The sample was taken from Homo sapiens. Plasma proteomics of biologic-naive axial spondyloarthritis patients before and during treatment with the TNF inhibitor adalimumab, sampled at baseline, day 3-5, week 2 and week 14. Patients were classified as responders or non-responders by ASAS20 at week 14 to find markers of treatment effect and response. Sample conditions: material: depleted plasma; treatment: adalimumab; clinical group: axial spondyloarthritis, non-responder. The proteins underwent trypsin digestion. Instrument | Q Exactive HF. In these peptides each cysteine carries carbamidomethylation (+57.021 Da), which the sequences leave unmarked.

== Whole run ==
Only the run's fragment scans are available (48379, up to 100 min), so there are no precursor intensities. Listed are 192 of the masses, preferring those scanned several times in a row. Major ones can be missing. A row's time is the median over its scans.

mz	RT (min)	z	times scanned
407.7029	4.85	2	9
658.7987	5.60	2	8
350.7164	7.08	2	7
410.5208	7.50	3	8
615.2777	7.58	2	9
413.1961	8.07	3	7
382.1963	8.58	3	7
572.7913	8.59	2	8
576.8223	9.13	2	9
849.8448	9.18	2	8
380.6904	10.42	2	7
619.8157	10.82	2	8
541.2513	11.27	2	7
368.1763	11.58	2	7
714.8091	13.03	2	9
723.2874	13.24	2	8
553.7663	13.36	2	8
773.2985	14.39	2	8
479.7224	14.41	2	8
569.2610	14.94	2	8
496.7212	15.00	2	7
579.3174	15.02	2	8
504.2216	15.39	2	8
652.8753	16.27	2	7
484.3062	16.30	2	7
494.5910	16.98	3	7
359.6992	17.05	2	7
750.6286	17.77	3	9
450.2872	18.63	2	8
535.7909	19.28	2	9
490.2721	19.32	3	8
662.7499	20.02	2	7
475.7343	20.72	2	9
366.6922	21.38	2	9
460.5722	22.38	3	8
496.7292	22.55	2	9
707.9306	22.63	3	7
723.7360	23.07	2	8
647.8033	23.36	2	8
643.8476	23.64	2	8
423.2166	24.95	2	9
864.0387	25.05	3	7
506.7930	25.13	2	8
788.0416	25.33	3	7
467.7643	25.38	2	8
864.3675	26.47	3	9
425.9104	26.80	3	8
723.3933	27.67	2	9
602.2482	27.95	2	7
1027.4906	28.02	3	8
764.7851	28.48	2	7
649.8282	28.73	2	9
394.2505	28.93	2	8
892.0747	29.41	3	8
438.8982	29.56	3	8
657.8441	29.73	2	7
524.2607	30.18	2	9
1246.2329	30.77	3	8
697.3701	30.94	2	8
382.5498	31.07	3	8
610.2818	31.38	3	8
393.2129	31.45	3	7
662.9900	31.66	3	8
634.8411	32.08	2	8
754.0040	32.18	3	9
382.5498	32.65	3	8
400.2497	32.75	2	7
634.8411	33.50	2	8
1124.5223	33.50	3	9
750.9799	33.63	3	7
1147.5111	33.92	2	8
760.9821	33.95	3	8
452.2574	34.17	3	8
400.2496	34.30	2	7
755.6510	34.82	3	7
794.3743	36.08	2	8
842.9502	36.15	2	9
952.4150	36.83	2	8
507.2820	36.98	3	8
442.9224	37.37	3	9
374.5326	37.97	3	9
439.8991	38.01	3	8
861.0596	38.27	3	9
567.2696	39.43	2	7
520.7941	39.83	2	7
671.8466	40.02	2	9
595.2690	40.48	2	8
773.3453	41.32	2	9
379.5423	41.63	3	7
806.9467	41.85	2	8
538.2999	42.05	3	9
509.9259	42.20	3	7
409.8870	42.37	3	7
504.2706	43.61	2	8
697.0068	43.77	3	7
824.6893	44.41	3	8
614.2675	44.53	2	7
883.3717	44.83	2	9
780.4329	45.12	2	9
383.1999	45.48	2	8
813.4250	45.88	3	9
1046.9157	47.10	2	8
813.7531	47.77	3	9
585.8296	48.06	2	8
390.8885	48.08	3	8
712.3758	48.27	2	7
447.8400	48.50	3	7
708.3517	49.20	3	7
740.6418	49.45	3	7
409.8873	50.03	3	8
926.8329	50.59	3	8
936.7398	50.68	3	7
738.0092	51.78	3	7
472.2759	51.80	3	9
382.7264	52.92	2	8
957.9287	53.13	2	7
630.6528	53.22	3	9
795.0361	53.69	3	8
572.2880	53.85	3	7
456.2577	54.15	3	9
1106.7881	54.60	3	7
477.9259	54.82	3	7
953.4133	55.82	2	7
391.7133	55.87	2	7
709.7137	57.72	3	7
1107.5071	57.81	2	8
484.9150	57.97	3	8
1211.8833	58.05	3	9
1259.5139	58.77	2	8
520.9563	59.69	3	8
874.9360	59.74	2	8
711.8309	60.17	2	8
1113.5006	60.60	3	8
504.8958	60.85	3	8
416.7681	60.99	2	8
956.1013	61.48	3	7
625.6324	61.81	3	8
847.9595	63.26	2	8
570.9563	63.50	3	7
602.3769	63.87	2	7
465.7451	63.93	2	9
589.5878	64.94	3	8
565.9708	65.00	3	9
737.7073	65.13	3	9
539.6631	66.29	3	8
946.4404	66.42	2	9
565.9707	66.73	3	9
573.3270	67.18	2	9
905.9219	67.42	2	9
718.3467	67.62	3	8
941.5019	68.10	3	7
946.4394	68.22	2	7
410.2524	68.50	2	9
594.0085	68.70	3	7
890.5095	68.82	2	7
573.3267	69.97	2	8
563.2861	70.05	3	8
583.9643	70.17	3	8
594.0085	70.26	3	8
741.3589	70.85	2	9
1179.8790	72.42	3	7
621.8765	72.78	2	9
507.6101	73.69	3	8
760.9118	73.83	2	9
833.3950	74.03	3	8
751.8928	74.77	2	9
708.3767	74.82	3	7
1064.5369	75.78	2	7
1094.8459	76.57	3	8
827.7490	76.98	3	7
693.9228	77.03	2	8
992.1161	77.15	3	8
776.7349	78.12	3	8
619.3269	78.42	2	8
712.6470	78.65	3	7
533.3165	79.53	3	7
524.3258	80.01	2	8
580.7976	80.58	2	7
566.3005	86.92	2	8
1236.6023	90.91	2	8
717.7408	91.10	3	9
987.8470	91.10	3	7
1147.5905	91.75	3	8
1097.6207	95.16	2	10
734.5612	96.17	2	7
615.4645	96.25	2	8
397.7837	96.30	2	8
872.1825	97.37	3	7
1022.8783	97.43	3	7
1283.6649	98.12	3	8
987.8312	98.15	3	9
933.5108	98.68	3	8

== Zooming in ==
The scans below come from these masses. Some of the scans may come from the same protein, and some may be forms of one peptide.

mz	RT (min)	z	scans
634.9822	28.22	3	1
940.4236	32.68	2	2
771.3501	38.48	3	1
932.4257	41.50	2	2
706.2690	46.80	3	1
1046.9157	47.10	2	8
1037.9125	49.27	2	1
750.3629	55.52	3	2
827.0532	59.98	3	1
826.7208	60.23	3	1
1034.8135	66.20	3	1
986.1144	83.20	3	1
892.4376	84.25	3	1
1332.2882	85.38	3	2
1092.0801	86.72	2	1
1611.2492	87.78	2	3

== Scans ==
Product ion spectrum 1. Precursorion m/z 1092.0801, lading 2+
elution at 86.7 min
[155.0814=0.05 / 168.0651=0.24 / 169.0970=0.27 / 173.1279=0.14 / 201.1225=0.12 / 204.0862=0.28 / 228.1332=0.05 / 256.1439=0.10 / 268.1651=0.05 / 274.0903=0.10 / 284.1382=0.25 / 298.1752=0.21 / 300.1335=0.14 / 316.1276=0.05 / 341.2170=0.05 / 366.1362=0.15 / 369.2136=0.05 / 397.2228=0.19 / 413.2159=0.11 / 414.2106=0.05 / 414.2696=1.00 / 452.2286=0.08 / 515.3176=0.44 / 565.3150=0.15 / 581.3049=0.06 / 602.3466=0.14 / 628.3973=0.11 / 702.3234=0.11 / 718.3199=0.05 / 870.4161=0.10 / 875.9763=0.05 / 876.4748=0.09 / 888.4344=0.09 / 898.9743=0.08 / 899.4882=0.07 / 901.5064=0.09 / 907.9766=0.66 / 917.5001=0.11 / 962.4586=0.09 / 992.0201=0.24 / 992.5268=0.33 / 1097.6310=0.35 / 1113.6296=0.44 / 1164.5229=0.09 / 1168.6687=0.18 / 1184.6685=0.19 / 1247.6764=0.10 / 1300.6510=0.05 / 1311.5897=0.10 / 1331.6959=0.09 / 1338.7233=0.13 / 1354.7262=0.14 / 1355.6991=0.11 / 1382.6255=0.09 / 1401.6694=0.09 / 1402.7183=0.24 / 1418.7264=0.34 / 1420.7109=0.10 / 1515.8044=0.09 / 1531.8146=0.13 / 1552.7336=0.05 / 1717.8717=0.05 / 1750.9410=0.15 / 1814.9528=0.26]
Peak annotations:
y4: 414.2696
y5: 515.3176
y6: 628.3973
y8: 917.5001
y10: 1113.6296
y11: 1184.6685
y12: 1331.6959
y13: 1418.7264
y14: 1531.8146
y15: 1717.8717
y16: 1814.9528
y16^2+: 907.9766
y18^2+: 992.0201
b2: 201.1225
b3: 298.1752
b4: 369.2136
y8-18: 899.4882
y13-64: 1354.7262
y16-64: 1750.9410
y16-64^2+: 875.9763
y16-18^2+: 898.9743
a2: 173.1279
a4: 341.2170
PG internal: 155.0814
PA internal: 169.0970
PW-28 internal: 256.1439
APV internal: 268.1651
PW internal: 284.1382
PWL internal: 397.2228
PAPW internal: 452.2286
PAPWL internal: 565.3150
PWLSM[+15.9949]A internal: 702.3234
y16-64^2+ isotope: 876.4748
y18^2+ isotope: 992.5268
Top hit: SLPAPWLSM[+15.9949]APVSW[+15.9949]ITPGLK
Confidence: moderate

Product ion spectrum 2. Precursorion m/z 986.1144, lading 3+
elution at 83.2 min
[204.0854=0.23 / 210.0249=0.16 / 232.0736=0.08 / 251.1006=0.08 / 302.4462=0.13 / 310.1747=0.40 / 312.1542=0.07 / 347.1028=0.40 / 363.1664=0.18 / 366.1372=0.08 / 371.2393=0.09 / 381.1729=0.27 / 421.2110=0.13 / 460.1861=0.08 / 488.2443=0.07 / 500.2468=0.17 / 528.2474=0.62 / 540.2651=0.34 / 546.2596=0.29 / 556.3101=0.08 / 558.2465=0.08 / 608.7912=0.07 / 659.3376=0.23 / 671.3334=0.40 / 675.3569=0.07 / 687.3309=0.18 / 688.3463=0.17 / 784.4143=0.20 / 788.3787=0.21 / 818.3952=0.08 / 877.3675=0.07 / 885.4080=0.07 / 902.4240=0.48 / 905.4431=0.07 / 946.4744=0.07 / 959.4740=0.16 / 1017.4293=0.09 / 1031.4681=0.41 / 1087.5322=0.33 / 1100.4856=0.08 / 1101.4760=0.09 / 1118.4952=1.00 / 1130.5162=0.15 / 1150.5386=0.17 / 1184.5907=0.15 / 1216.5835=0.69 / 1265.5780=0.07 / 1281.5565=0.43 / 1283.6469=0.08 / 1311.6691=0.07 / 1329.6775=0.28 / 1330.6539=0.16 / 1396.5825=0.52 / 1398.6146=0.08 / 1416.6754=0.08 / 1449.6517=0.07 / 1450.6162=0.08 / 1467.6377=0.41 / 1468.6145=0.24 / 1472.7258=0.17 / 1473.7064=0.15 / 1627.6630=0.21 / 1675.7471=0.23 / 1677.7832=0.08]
Peak annotations:
y2: 310.1747
y4: 540.2651
y5: 687.3309
y6: 788.3787
y7: 902.4240
y8: 1031.4681
y9: 1118.4952
y10: 1281.5565
y11: 1396.5825
y12: 1467.6377
y13: 1627.6630
b5: 546.2596
b6: 659.3376
b9: 959.4740
b10: 1087.5322
b11: 1216.5835
b11^2+: 608.7912
b12: 1329.6775
b15: 1675.7471
y3-18: 421.2110
y7-17: 885.4080
y9-18: 1100.4856
y9-17: 1101.4760
y12-17: 1450.6162
b3-18: 312.1542
b4-18: 381.1729
b5-18: 528.2474
b12-18: 1311.6691
CA internal: 232.0736
YS internal: 251.1006
CAD internal: 347.1028
NTF internal: 363.1664
LCAD internal: 460.1861
Top hit: ELSS[-18.0106]FIDKGQELCADYSENTFTEYK
Confidence: low
Next best: ELS[-18.0106]SFIDKGQELCADYSENTFTEYK (very low); E[-18.0106]LSSFIDKGQELCADYSENTFTEYK (very low)

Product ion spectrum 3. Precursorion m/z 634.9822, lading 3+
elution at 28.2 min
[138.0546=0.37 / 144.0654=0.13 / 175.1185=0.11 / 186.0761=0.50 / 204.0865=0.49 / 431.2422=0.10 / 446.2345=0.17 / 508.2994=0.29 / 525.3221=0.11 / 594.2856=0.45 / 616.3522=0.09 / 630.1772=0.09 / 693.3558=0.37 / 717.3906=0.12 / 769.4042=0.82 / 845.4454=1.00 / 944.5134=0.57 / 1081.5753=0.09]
Peak annotations:
y1: 175.1185
y4: 446.2345
y7: 717.3906
y9: 845.4454
y10: 944.5134
y11: 1081.5753
b5: 594.2856
b6: 693.3558
HexNAc fragment: 138.0546
HexNAc fragment: 144.0654
HexNAc-H2O: 186.0761
HexNAc: 204.0865
Y0^2+: 769.4042
Top hit: VEDLHVGATVAPSSR plus O-linked sugar of composition HexNAc1Hex1 (+365.132 Da), site not determined
Confidence: high

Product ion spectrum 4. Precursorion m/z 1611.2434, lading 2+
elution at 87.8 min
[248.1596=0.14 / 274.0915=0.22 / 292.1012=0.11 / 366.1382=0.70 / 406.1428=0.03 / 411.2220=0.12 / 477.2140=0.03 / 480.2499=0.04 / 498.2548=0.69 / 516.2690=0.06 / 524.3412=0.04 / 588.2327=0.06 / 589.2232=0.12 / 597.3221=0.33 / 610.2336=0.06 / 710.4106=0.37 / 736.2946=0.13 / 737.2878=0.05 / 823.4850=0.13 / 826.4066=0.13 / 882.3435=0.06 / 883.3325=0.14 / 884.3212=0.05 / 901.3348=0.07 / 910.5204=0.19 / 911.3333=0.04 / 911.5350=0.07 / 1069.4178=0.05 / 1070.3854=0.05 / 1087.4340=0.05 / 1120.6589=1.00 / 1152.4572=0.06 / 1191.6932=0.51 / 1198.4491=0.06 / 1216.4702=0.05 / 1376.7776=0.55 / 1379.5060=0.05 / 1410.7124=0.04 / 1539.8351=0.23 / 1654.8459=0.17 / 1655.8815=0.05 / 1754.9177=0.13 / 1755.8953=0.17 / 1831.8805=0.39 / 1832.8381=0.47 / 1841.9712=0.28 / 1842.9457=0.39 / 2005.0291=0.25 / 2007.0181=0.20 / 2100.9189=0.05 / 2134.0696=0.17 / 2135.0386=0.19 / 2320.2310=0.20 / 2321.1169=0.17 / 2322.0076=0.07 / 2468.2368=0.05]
Peak annotations:
y2: 248.1596
y3: 411.2220
y4: 498.2548
y5: 597.3221
y6: 710.4106
y7: 823.4850
y8: 910.5204
y10: 1120.6589
y11: 1191.6932
y13: 1376.7776
y14: 1539.8351
y15: 1654.8459
y16: 1755.8953
y17: 1842.9457
y19: 2135.0386
y20: 2321.1169
b7: 901.3348
b8: 1087.4340
b9: 1216.4702
b10: 1379.5060
y4-18: 480.2499
b5-18: 589.2232
b6-18: 736.2946
b6-17: 737.2878
b7-18: 883.3325
b7-17: 884.3212
b8-18: 1069.4178
b8-17: 1070.3854
b9-64: 1152.4572
b9-18: 1198.4491
PLSLL internal: 524.3412
Q[+0.9840]FM[+15.9949]W internal: 610.2336
Top hit: EYANQ[+0.9840]FM[+15.9949]WEYSTN[+0.9840]YGQAPLSLLVSYTK
Confidence: low
Next best: EYAN[+0.9840]QFM[+15.9949]WEYSTN[+0.9840]YGQAPLSLLVSYTK (low); EYAN[+0.9840]QFM[+15.9949]WEYSTNYGQAPLSLLVSYTK with an M+1 precursor (very low)

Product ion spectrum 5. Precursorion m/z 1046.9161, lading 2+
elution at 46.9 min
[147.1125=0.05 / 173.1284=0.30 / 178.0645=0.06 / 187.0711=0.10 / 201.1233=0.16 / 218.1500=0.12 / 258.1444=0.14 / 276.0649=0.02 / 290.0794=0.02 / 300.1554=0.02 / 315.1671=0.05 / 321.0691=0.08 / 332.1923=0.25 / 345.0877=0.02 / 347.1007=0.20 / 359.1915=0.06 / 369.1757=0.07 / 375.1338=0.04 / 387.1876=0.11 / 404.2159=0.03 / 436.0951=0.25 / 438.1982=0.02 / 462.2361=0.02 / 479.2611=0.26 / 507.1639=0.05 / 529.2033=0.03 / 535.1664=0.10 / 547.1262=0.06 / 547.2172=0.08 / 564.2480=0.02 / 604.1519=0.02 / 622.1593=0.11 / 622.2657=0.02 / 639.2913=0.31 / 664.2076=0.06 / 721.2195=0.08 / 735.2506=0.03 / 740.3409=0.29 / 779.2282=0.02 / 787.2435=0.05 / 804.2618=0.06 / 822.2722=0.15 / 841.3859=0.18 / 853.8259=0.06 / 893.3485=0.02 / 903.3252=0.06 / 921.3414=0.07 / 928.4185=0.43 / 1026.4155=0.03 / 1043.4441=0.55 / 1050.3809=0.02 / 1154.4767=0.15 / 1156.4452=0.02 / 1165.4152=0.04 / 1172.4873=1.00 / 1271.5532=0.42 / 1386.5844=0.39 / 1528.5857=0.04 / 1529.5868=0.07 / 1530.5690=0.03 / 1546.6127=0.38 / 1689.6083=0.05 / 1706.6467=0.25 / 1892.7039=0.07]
Peak annotations:
y1: 147.1125
y2: 218.1500
y3: 332.1923
y4: 479.2611
y5: 639.2913
y6: 740.3409
y7: 841.3859
y8: 928.4185
y9: 1043.4441
y10: 1172.4873
y11: 1271.5532
y12: 1386.5844
y13: 1546.6127
y14: 1706.6467
y14^2+: 853.8259
y16: 1892.7039
b2: 201.1233
b3: 258.1444
b4: 387.1876
b5: 547.2172
b7: 822.2722
b8: 921.3414
b9: 1050.3809
b10: 1165.4152
y3-17: 315.1671
y4-17: 462.2361
y5-17: 622.2657
y9-17: 1026.4155
y10-18: 1154.4767
y13-17: 1529.5868
y14-17: 1689.6083
b4-18: 369.1757
b5-18: 529.2033
b7-18: 804.2618
b8-18: 903.3252
a2: 173.1284
a4: 359.1915
a8: 893.3485
GE internal: 187.0711
CD internal: 276.0649
EC internal: 290.0794
LGE internal: 300.1554
CC internal: 321.0691
GEC internal: 347.1007
CDV internal: 375.1338
CCD internal: 436.0951
CCDV internal: 535.1664
Top hit: SLGECCDVEDSTTCFNAK
Confidence: very high

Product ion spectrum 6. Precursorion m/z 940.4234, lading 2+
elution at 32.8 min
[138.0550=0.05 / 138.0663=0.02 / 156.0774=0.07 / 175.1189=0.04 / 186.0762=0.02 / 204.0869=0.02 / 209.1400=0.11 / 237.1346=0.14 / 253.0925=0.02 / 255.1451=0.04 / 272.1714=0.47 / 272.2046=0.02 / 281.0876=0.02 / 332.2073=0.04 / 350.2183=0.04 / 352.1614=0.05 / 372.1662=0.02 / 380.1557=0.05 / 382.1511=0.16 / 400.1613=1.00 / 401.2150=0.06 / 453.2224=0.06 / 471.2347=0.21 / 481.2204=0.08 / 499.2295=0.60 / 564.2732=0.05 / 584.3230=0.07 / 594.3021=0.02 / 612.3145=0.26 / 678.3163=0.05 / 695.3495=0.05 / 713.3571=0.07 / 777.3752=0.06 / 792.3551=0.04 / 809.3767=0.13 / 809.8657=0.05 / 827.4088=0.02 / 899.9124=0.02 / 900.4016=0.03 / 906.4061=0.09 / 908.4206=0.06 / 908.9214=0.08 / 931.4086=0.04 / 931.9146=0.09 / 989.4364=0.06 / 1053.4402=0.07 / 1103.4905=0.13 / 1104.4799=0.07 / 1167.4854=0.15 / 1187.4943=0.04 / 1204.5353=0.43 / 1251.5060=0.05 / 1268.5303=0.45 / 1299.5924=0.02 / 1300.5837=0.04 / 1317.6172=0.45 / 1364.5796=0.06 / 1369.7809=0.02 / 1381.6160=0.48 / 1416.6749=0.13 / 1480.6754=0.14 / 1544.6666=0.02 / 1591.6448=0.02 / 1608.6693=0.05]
Peak annotations:
y1: 175.1189
y2: 272.1714
y3: 401.2150
y4: 564.2732
y5: 678.3163
y6: 792.3551
y7: 906.4061
y8: 1053.4402
y9: 1167.4854
y10: 1268.5303
y11: 1381.6160
y12: 1480.6754
y13^2+: 809.3767
b3: 400.1613
b4: 499.2295
b5: 612.3145
b6: 713.3571
b7: 827.4088
b13: 1608.6693
y2-17: 255.1451
y8-64: 989.4364
y9-64: 1103.4905
y10-64: 1204.5353
y10-17: 1251.5060
y11-64: 1317.6172
y11-17: 1364.5796
y13-64^2+: 777.3752
b3-18: 382.1511
b4-18: 481.2204
b5-18: 594.3021
b6-18: 695.3495
b13-64: 1544.6666
b13-17: 1591.6448
a3: 372.1662
a4: 471.2347
a5: 584.3230
p-64^2+: 908.4206
p-18^2+: 931.4086
p-17^2+: 931.9146
HV-28 internal: 209.1400
HV internal: 237.1346
DH internal: 253.0925
HVI internal: 350.2183
DHV internal: 352.1614
p-64^2+ isotope: 908.9214
Top hit: FDHVITNM[+15.9949]NNNYEPR
Confidence: very high

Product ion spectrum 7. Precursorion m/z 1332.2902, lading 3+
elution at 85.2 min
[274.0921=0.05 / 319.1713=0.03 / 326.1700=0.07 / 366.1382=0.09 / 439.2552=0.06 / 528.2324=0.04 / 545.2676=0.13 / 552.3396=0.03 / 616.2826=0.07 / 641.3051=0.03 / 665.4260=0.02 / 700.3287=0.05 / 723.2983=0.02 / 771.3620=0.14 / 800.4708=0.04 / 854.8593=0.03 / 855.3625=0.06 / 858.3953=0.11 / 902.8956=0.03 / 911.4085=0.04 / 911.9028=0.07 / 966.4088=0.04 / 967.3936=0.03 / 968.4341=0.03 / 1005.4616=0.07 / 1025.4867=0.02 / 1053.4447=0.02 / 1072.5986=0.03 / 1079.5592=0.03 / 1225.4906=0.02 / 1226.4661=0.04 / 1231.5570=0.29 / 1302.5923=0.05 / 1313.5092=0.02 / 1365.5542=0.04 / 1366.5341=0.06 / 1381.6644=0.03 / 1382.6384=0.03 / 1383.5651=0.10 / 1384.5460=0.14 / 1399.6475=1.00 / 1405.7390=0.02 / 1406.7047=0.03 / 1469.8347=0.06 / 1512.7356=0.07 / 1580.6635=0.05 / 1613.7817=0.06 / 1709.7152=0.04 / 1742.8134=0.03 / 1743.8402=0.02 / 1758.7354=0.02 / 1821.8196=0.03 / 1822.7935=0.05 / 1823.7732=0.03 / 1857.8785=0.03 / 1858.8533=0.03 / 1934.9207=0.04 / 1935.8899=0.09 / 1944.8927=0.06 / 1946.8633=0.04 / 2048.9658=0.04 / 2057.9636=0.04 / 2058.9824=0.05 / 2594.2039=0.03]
Peak annotations:
y3: 319.1713
y5: 545.2676
y7: 771.3620
y8: 858.3953
y9: 1005.4616
y11: 1231.5570
y11^2+: 616.2826
y12: 1302.5923
y13: 1399.6475
y13^2+: 700.3287
y14: 1512.7356
y15: 1613.7817
y16: 1742.8134
y18: 1944.8927
y19: 2057.9636
PVE internal: 326.1700
PVEL internal: 439.2552
PVELI internal: 552.3396
PVELIL internal: 665.4260
y19 isotope: 2058.9824
Top hit: LHDNQNGW[+3.9949]SGDSAPVELILSDETLPAPEFSPEPESGR
Confidence: very low

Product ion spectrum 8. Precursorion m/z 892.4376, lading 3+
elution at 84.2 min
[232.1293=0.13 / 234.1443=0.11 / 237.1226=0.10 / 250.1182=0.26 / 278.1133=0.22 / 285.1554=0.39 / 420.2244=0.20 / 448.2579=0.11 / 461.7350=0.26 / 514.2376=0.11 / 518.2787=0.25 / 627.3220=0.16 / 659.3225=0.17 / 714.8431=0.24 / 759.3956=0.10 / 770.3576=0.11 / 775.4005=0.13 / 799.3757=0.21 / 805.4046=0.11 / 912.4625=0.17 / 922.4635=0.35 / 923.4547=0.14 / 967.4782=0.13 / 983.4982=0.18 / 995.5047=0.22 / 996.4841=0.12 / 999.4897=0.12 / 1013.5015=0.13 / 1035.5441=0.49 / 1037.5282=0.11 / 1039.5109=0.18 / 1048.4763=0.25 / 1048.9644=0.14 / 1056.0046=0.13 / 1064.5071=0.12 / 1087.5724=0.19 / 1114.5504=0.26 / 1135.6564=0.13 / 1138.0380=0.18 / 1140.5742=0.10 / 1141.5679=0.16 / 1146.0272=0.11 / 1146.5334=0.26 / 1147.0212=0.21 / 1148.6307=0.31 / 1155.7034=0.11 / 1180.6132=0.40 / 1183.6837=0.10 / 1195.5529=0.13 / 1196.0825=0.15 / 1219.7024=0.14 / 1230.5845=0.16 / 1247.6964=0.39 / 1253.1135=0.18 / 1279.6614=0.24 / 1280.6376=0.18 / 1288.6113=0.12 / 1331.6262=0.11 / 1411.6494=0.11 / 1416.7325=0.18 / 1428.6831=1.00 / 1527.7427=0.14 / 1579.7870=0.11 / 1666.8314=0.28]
Peak annotations:
y2: 232.1293
y8: 967.4782
y10: 1180.6132
y11: 1279.6614
y12: 1416.7325
y13: 1579.7870
y14: 1666.8314
y16^2+: 983.4982
y18^2+: 1114.5504
y19^2+: 1196.0825
y20^2+: 1253.1135
y21^2+: 1288.6113
b3: 285.1554
Top hit: VANYFDWISYHVGRPFISQYNV
Confidence: very high

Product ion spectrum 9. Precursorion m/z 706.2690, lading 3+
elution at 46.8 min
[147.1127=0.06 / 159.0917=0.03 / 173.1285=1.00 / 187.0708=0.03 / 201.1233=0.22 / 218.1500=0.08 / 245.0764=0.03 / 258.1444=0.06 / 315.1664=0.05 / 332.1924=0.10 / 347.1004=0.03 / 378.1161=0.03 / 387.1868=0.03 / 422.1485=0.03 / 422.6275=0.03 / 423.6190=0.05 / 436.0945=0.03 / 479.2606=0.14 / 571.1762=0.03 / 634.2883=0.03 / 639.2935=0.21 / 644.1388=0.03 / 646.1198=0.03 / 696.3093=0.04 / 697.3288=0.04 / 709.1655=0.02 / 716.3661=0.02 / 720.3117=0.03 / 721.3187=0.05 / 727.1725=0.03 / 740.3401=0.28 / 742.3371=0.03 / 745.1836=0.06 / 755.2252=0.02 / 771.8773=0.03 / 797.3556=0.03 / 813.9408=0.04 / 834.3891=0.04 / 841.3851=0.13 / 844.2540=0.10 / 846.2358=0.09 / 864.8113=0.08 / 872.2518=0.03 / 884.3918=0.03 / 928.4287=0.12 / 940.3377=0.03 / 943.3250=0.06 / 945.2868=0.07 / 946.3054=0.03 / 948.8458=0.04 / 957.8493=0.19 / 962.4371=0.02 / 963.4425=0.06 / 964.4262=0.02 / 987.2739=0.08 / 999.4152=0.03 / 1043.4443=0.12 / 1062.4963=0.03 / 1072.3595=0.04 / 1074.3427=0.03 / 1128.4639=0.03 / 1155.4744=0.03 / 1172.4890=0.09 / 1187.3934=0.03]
Against scan 5, the neutral mass is about 23.97 Da heavier. Recurring here: scan 5's y2, y3, y4, y5, y6, y7, y9 and y10. Moved by the same mass: that scan's b5 to 571.1762, b7 to 846.2358, b9 to 1074.3427.
Peak annotations:
y1: 147.1127
y2: 218.1500
y3: 332.1924
y4: 479.2606
y5: 639.2935
y6: 740.3401
y7: 841.3851
y9: 1043.4443
y10: 1172.4890
b2: 201.1233
b3: 258.1444
b5: 571.1762
b7: 846.2358
b9: 1074.3427
y3-17: 315.1664
a2: 173.1285
ED internal: 245.0764
CFN internal: 422.1485
CCD internal: 436.0945
Top hit: SLGECCDVEDSTTCFNAK with an aluminium ion in place of three protons (+23.958 Da); the site is not settled
Confidence: high

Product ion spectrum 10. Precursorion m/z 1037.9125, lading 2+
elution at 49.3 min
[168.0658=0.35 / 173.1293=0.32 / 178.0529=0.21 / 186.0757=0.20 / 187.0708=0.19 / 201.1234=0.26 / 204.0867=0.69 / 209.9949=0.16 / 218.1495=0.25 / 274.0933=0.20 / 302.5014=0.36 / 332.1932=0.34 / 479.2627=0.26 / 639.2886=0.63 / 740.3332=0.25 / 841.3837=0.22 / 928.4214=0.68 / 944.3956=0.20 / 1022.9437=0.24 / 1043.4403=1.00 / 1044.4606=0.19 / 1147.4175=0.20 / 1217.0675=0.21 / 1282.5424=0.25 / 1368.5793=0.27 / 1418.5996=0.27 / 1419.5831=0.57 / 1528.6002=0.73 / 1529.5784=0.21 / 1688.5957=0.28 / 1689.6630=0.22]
Relative to scan 5, the neutral mass is about 18.01 Da lighter. Recurring here: scan 5's y2, y3, y4, y5, y6, y7, y8 and y9. Shifted by that mass: that scan's b10 to 1147.4175, y12 to 1368.5793, y13 to 1528.6002.
Peak annotations:
y2: 218.1495
y3: 332.1932
y4: 479.2627
y5: 639.2886
y6: 740.3332
y7: 841.3837
y8: 928.4214
y9: 1043.4403
y12: 1368.5793
y13: 1528.6002
b2: 201.1234
b10: 1147.4175
a2: 173.1293
GE internal: 187.0708
Top hit: SLGECCD[-18.0106]VEDSTTCFNAK
Confidence: low
Next best: SLGECCDVE[-18.0106]DSTTCFNAK (very low)

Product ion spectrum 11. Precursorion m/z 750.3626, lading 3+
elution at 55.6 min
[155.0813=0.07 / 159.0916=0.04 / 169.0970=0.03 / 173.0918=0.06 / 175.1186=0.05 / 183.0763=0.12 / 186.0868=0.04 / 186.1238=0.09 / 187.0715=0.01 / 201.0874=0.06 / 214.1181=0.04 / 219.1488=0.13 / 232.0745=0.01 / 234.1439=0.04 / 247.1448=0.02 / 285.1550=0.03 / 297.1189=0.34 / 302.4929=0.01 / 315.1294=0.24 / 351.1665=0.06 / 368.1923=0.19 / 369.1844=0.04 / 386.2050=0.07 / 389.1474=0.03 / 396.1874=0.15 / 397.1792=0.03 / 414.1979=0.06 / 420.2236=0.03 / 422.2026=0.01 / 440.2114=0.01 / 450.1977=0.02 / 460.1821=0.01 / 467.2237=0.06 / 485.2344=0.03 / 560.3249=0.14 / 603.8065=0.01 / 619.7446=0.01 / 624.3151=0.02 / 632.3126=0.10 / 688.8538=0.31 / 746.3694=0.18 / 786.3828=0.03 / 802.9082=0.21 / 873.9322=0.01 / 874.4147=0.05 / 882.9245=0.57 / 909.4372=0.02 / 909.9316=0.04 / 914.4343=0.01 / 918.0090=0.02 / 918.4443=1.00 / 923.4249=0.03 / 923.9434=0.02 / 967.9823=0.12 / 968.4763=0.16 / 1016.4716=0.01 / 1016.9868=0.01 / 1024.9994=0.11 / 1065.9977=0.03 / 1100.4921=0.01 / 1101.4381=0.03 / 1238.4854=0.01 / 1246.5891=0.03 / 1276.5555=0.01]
Peak annotations:
y1: 175.1186
y4: 560.3249
y10^2+: 603.8065
y11^2+: 632.3126
y12^2+: 688.8538
y13^2+: 746.3694
y14^2+: 802.9082
y15^2+: 882.9245
y16^2+: 918.4443
y17^2+: 967.9823
y18^2+: 1024.9994
b2: 201.0874
b3: 315.1294
b4: 414.1979
b5: 485.2344
y7-17: 786.3828
y8-17: 914.4343
y11-17: 1246.5891
y15-17^2+: 874.4147
y16-18^2+: 909.4372
y16-17^2+: 909.9316
b2-18: 183.0763
b3-18: 297.1189
b4-18: 396.1874
b5-18: 467.2237
a2: 173.0918
a4: 386.2050
AN internal: 186.0868
NV-28 internal: 186.1238
AD internal: 187.0715
NV internal: 214.1181
AC internal: 232.0745
ANV internal: 285.1550
CLD internal: 389.1474
ACLD internal: 460.1821
y17^2+ isotope: 968.4763
Top hit: EANVACLDLGFQQGADTQRR
Confidence: very high

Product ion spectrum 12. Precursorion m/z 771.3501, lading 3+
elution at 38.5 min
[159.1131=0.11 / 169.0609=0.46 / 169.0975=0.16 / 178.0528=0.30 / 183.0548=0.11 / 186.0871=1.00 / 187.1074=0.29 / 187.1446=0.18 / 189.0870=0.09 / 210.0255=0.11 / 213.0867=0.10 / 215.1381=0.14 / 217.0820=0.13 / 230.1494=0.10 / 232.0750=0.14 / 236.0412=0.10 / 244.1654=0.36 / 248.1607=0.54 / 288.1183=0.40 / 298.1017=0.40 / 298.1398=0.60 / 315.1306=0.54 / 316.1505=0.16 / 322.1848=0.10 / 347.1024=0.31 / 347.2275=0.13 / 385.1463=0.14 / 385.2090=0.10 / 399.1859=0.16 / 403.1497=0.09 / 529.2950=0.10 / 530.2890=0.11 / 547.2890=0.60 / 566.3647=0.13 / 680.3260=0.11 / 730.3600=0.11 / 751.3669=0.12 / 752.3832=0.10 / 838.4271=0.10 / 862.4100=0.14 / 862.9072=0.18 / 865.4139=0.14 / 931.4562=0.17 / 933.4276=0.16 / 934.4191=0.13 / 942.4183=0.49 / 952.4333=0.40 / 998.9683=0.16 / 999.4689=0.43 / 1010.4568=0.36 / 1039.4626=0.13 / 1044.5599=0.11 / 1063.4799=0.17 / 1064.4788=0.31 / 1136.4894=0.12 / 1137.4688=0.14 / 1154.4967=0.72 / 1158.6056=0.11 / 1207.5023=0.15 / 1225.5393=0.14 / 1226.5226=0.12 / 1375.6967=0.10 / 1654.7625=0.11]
Peak annotations:
y4: 566.3647
y8: 1044.5599
y9: 1158.6056
y14^2+: 862.4100
y15^2+: 942.4183
y16^2+: 998.9683
y17^2+: 1063.4799
b2: 186.0871
b3: 315.1306
y15-18^2+: 933.4276
b2-17: 169.0609
b3-17: 298.1017
CAD internal: 347.1024
y14^2+ isotope: 862.9072
y16^2+ isotope: 999.4689
Top hit: GQELCADYSENTFTEYKKK with an M+1 precursor
Confidence: low
Next best: GQELCADYSEN[+0.9840]TFTEYKKK (very low)

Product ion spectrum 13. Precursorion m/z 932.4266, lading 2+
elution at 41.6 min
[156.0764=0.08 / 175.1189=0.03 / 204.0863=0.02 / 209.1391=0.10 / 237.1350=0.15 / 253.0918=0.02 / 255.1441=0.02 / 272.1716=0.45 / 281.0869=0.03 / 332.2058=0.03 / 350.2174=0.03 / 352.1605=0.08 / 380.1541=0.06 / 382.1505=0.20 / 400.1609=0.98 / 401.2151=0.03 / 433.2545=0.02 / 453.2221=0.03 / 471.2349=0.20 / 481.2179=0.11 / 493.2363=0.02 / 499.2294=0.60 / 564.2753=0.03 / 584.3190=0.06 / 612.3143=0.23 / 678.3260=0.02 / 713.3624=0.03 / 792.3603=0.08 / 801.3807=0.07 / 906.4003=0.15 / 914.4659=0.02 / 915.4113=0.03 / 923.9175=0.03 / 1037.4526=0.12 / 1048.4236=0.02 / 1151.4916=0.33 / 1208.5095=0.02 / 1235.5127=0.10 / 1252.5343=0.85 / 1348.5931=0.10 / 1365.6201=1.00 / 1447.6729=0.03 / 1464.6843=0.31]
Compared with scan 6, this peptide measures about 15.99 Da lighter. Recurring here: scan 6's b6, y1, y2, y3, y4, y5, y6 and y7. Shifted by that mass: that scan's y8 to 1037.4526, y9 to 1151.4916, y10 to 1252.5343, y11 to 1365.6201, y12 to 1464.6843.
Peak annotations:
y1: 175.1189
y2: 272.1716
y3: 401.2151
y4: 564.2753
y5: 678.3260
y6: 792.3603
y7: 906.4003
y8: 1037.4526
y9: 1151.4916
y10: 1252.5343
y11: 1365.6201
y12: 1464.6843
y13^2+: 801.3807
b3: 400.1609
b4: 499.2294
b5: 612.3143
b6: 713.3624
y2-17: 255.1441
y10-17: 1235.5127
y11-17: 1348.5931
y12-17: 1447.6729
b3-18: 382.1505
b4-18: 481.2179
a4: 471.2349
a5: 584.3190
p-17^2+: 923.9175
HV-28 internal: 209.1391
HV internal: 237.1350
DH internal: 253.0918
HVI internal: 350.2174
DHV internal: 352.1605
Top hit: FDHVITNMNNNYEPR
Confidence: very high

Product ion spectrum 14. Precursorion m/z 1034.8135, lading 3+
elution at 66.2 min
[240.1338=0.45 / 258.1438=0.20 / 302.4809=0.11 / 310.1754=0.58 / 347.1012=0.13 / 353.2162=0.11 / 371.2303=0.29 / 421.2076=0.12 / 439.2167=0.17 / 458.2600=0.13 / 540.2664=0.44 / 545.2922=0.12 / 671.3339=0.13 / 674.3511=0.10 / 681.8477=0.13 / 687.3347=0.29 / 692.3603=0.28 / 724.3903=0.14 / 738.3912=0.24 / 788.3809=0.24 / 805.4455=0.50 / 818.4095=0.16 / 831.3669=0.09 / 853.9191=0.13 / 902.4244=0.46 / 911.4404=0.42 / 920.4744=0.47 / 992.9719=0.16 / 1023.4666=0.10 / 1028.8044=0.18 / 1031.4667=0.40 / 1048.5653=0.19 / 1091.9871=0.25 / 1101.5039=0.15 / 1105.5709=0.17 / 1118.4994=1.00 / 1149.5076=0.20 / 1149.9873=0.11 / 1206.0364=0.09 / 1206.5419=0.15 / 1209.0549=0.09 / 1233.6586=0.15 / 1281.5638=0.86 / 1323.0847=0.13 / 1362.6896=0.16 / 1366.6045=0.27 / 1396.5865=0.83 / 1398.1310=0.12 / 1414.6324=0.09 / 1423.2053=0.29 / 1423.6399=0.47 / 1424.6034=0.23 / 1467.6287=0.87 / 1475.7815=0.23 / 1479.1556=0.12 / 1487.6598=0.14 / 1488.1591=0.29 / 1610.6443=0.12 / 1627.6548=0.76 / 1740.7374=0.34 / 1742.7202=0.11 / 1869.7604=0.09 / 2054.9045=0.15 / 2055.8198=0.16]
Peak annotations:
y2: 310.1754
y3: 439.2167
y4: 540.2664
y5: 687.3347
y6: 788.3809
y7: 902.4244
y8: 1031.4667
y9: 1118.4994
y10: 1281.5638
y11: 1396.5865
y12: 1467.6287
y13: 1627.6548
y14: 1740.7374
y18^2+: 1091.9871
y19^2+: 1149.5076
y20^2+: 1206.0364
y22^2+: 1323.0847
y23^2+: 1366.6045
y25^2+: 1487.6598
b2: 258.1438
b3: 371.2303
b4: 458.2600
b5: 545.2922
b6: 692.3603
b7: 805.4455
b8: 920.4744
b9: 1048.5653
b11: 1233.6586
b12: 1362.6896
b12^2+: 681.8477
b13: 1475.7815
b13^2+: 738.3912
b14^2+: 818.4095
b15^2+: 853.9191
b16^2+: 911.4404
b17^2+: 992.9719
y3-18: 421.2076
y13-17: 1610.6443
y24-17^2+: 1414.6324
y25-17^2+: 1479.1556
b2-18: 240.1338
b3-18: 353.2162
b6-18: 674.3511
p-18^3+: 1028.8044
CAD internal: 347.1012
y20^2+ isotope: 1206.5419
y25^2+ isotope: 1488.1591
Top hit: KELSSFIDKGQELCADYSENTFTEYK
Confidence: very high

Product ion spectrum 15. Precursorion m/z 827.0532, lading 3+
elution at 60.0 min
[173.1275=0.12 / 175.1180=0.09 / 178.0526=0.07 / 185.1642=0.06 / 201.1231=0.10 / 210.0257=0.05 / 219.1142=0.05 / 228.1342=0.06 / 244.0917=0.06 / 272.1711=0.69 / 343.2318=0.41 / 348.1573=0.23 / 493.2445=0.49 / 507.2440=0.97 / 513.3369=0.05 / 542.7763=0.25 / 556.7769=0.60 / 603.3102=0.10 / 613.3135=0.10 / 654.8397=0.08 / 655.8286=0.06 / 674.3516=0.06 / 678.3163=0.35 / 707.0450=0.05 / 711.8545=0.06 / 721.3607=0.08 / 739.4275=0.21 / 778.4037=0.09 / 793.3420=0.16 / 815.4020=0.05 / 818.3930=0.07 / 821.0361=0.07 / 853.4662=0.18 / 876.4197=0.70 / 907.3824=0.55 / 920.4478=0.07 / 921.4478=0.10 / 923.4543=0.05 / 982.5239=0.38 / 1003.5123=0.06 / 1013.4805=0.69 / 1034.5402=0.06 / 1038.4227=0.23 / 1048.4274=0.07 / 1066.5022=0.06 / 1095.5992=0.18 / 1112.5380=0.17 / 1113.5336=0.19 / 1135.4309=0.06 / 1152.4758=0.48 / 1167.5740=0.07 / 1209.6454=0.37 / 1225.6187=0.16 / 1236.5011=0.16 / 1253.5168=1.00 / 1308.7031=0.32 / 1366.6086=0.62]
Peak annotations:
y1: 175.1180
y2: 272.1711
y5: 678.3163
y6: 793.3420
y7: 907.3824
y8: 1038.4227
y9: 1152.4758
y10: 1253.5168
y11: 1366.6086
b2: 244.0917
b7: 876.4197
b8: 1013.4805
b8^2+: 507.2440
b9: 1112.5380
b9^2+: 556.7769
b10: 1225.6187
b10^2+: 613.3135
y9-17: 1135.4309
y10-17: 1236.5011
b11-18^2+: 654.8397
b12-18^2+: 711.8545
p-17^3+: 821.0361
b9 isotope: 1113.5336
Top hit: DQTIRFDHVITNMNN[+0.9840]NYEPR with an M+1 precursor
Confidence: high

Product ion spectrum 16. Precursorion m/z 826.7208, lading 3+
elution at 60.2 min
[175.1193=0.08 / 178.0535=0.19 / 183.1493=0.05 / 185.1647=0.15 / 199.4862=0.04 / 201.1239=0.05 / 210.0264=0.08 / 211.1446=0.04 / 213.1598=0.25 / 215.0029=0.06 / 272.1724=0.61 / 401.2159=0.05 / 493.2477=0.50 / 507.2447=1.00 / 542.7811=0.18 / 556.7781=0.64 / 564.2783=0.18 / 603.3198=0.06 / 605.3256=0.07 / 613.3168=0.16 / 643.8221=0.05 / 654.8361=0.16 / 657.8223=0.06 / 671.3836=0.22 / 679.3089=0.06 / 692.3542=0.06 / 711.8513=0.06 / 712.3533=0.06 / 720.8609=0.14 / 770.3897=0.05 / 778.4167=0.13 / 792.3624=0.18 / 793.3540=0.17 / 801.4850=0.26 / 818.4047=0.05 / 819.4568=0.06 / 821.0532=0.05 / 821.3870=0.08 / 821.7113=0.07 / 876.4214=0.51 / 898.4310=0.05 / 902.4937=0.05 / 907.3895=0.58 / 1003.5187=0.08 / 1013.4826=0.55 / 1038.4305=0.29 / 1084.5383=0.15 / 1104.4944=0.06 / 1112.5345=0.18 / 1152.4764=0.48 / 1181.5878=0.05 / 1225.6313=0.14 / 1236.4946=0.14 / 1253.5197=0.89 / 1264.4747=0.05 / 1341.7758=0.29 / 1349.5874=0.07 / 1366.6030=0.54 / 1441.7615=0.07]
Relative to scan 13, this peptide measures about 614.30 Da heavier. Recurring here: that scan's y1, y2, y3 and y4.
Peak annotations:
y1: 175.1193
y2: 272.1724
y3: 401.2159
y4: 564.2783
y5: 679.3089
y6: 793.3540
y7: 907.3895
y8: 1038.4305
y9: 1152.4764
y10: 1253.5197
y11: 1366.6030
b7: 876.4214
b8: 1013.4826
b8^2+: 507.2447
b9: 1112.5345
b9^2+: 556.7781
b10: 1225.6313
b10^2+: 613.3168
b12^2+: 720.8609
y10-17: 1236.4946
y11-17: 1349.5874
b11-18^2+: 654.8361
b12-18^2+: 711.8513
b12-17^2+: 712.3533
p-17^3+: 821.0532
VI-28 internal: 185.1647
VI internal: 213.1598
p-17^3+ isotope: 821.3870
Top hit: DQTIRFDHVITNMNNN[+0.9840]YEPR
Confidence: moderate
Next best: DQTIRFDHVITNMN[+0.9840]NNYEPR (very low)

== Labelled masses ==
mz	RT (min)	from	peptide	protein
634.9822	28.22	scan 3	VEDLHVGATVAPSSR, carrying O-linked sugar of composition HexNAc1Hex1 (+365.132 Da) at an undetermined site	SERPINA5
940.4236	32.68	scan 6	FDHVITNM[+15.9949]NNNYEPR	C1QB
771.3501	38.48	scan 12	GQELCADYSENTFTEYKKK with an M+1 precursor (only a guess)	GC, if the peptide is right
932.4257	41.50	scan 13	FDHVITNMNNNYEPR	C1QB
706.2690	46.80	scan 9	SLGECCDVEDSTTCFNAK, carrying an aluminium ion in place of three protons (+23.958 Da) at an undetermined site	GC
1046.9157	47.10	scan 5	SLGECCDVEDSTTCFNAK	GC
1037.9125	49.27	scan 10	SLGECCD[-18.0106]VEDSTTCFNAK (site uncertain)	GC
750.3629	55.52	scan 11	EANVACLDLGFQQGADTQRR	CFI
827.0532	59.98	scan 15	DQTIRFDHVITNMNN[+0.9840]NYEPR with an M+1 precursor	C1QB
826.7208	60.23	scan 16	DQTIRFDHVITNMNNN[+0.9840]YEPR (site uncertain)	C1QB
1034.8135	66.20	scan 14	KELSSFIDKGQELCADYSENTFTEYK	GC
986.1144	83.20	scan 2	ELSS[-18.0106]FIDKGQELCADYSENTFTEYK (site uncertain)	GC
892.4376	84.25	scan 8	VANYFDWISYHVGRPFISQYNV	CFI
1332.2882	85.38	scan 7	LHDNQNGW[+3.9949]SGDSAPVELILSDETLPAPEFSPEPESGR (only a guess)	A1BG, if the peptide is right
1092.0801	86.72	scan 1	SLPAPWLSM[+15.9949]APVSW[+15.9949]ITPGLK (uncertain)	A1BG, if the peptide is right
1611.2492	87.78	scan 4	EYANQ[+0.9840]FM[+15.9949]WEYSTN[+0.9840]YGQAPLSLLVSYTK (modification uncertain)	GC

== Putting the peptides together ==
- Scans 2, 4, 5, 9, 10 and 14: 4 peptides of Vitamin D-binding protein (GC, P02774). These scans cover residues 154-180, 371-388 and 394-419 of its 474 residues. Scan 12 may belong here too.
- Scans 6, 13, 15 and 16: 2 peptides of Complement C1q subcomponent subunit B (C1QB, P02746). These scans cover residues 137-156 of its 253 residues.
- Scans 8 and 11: 2 peptides of Complement factor I (CFI, P05156). These scans cover residues 149-168 and 562-583 of its 583 residues.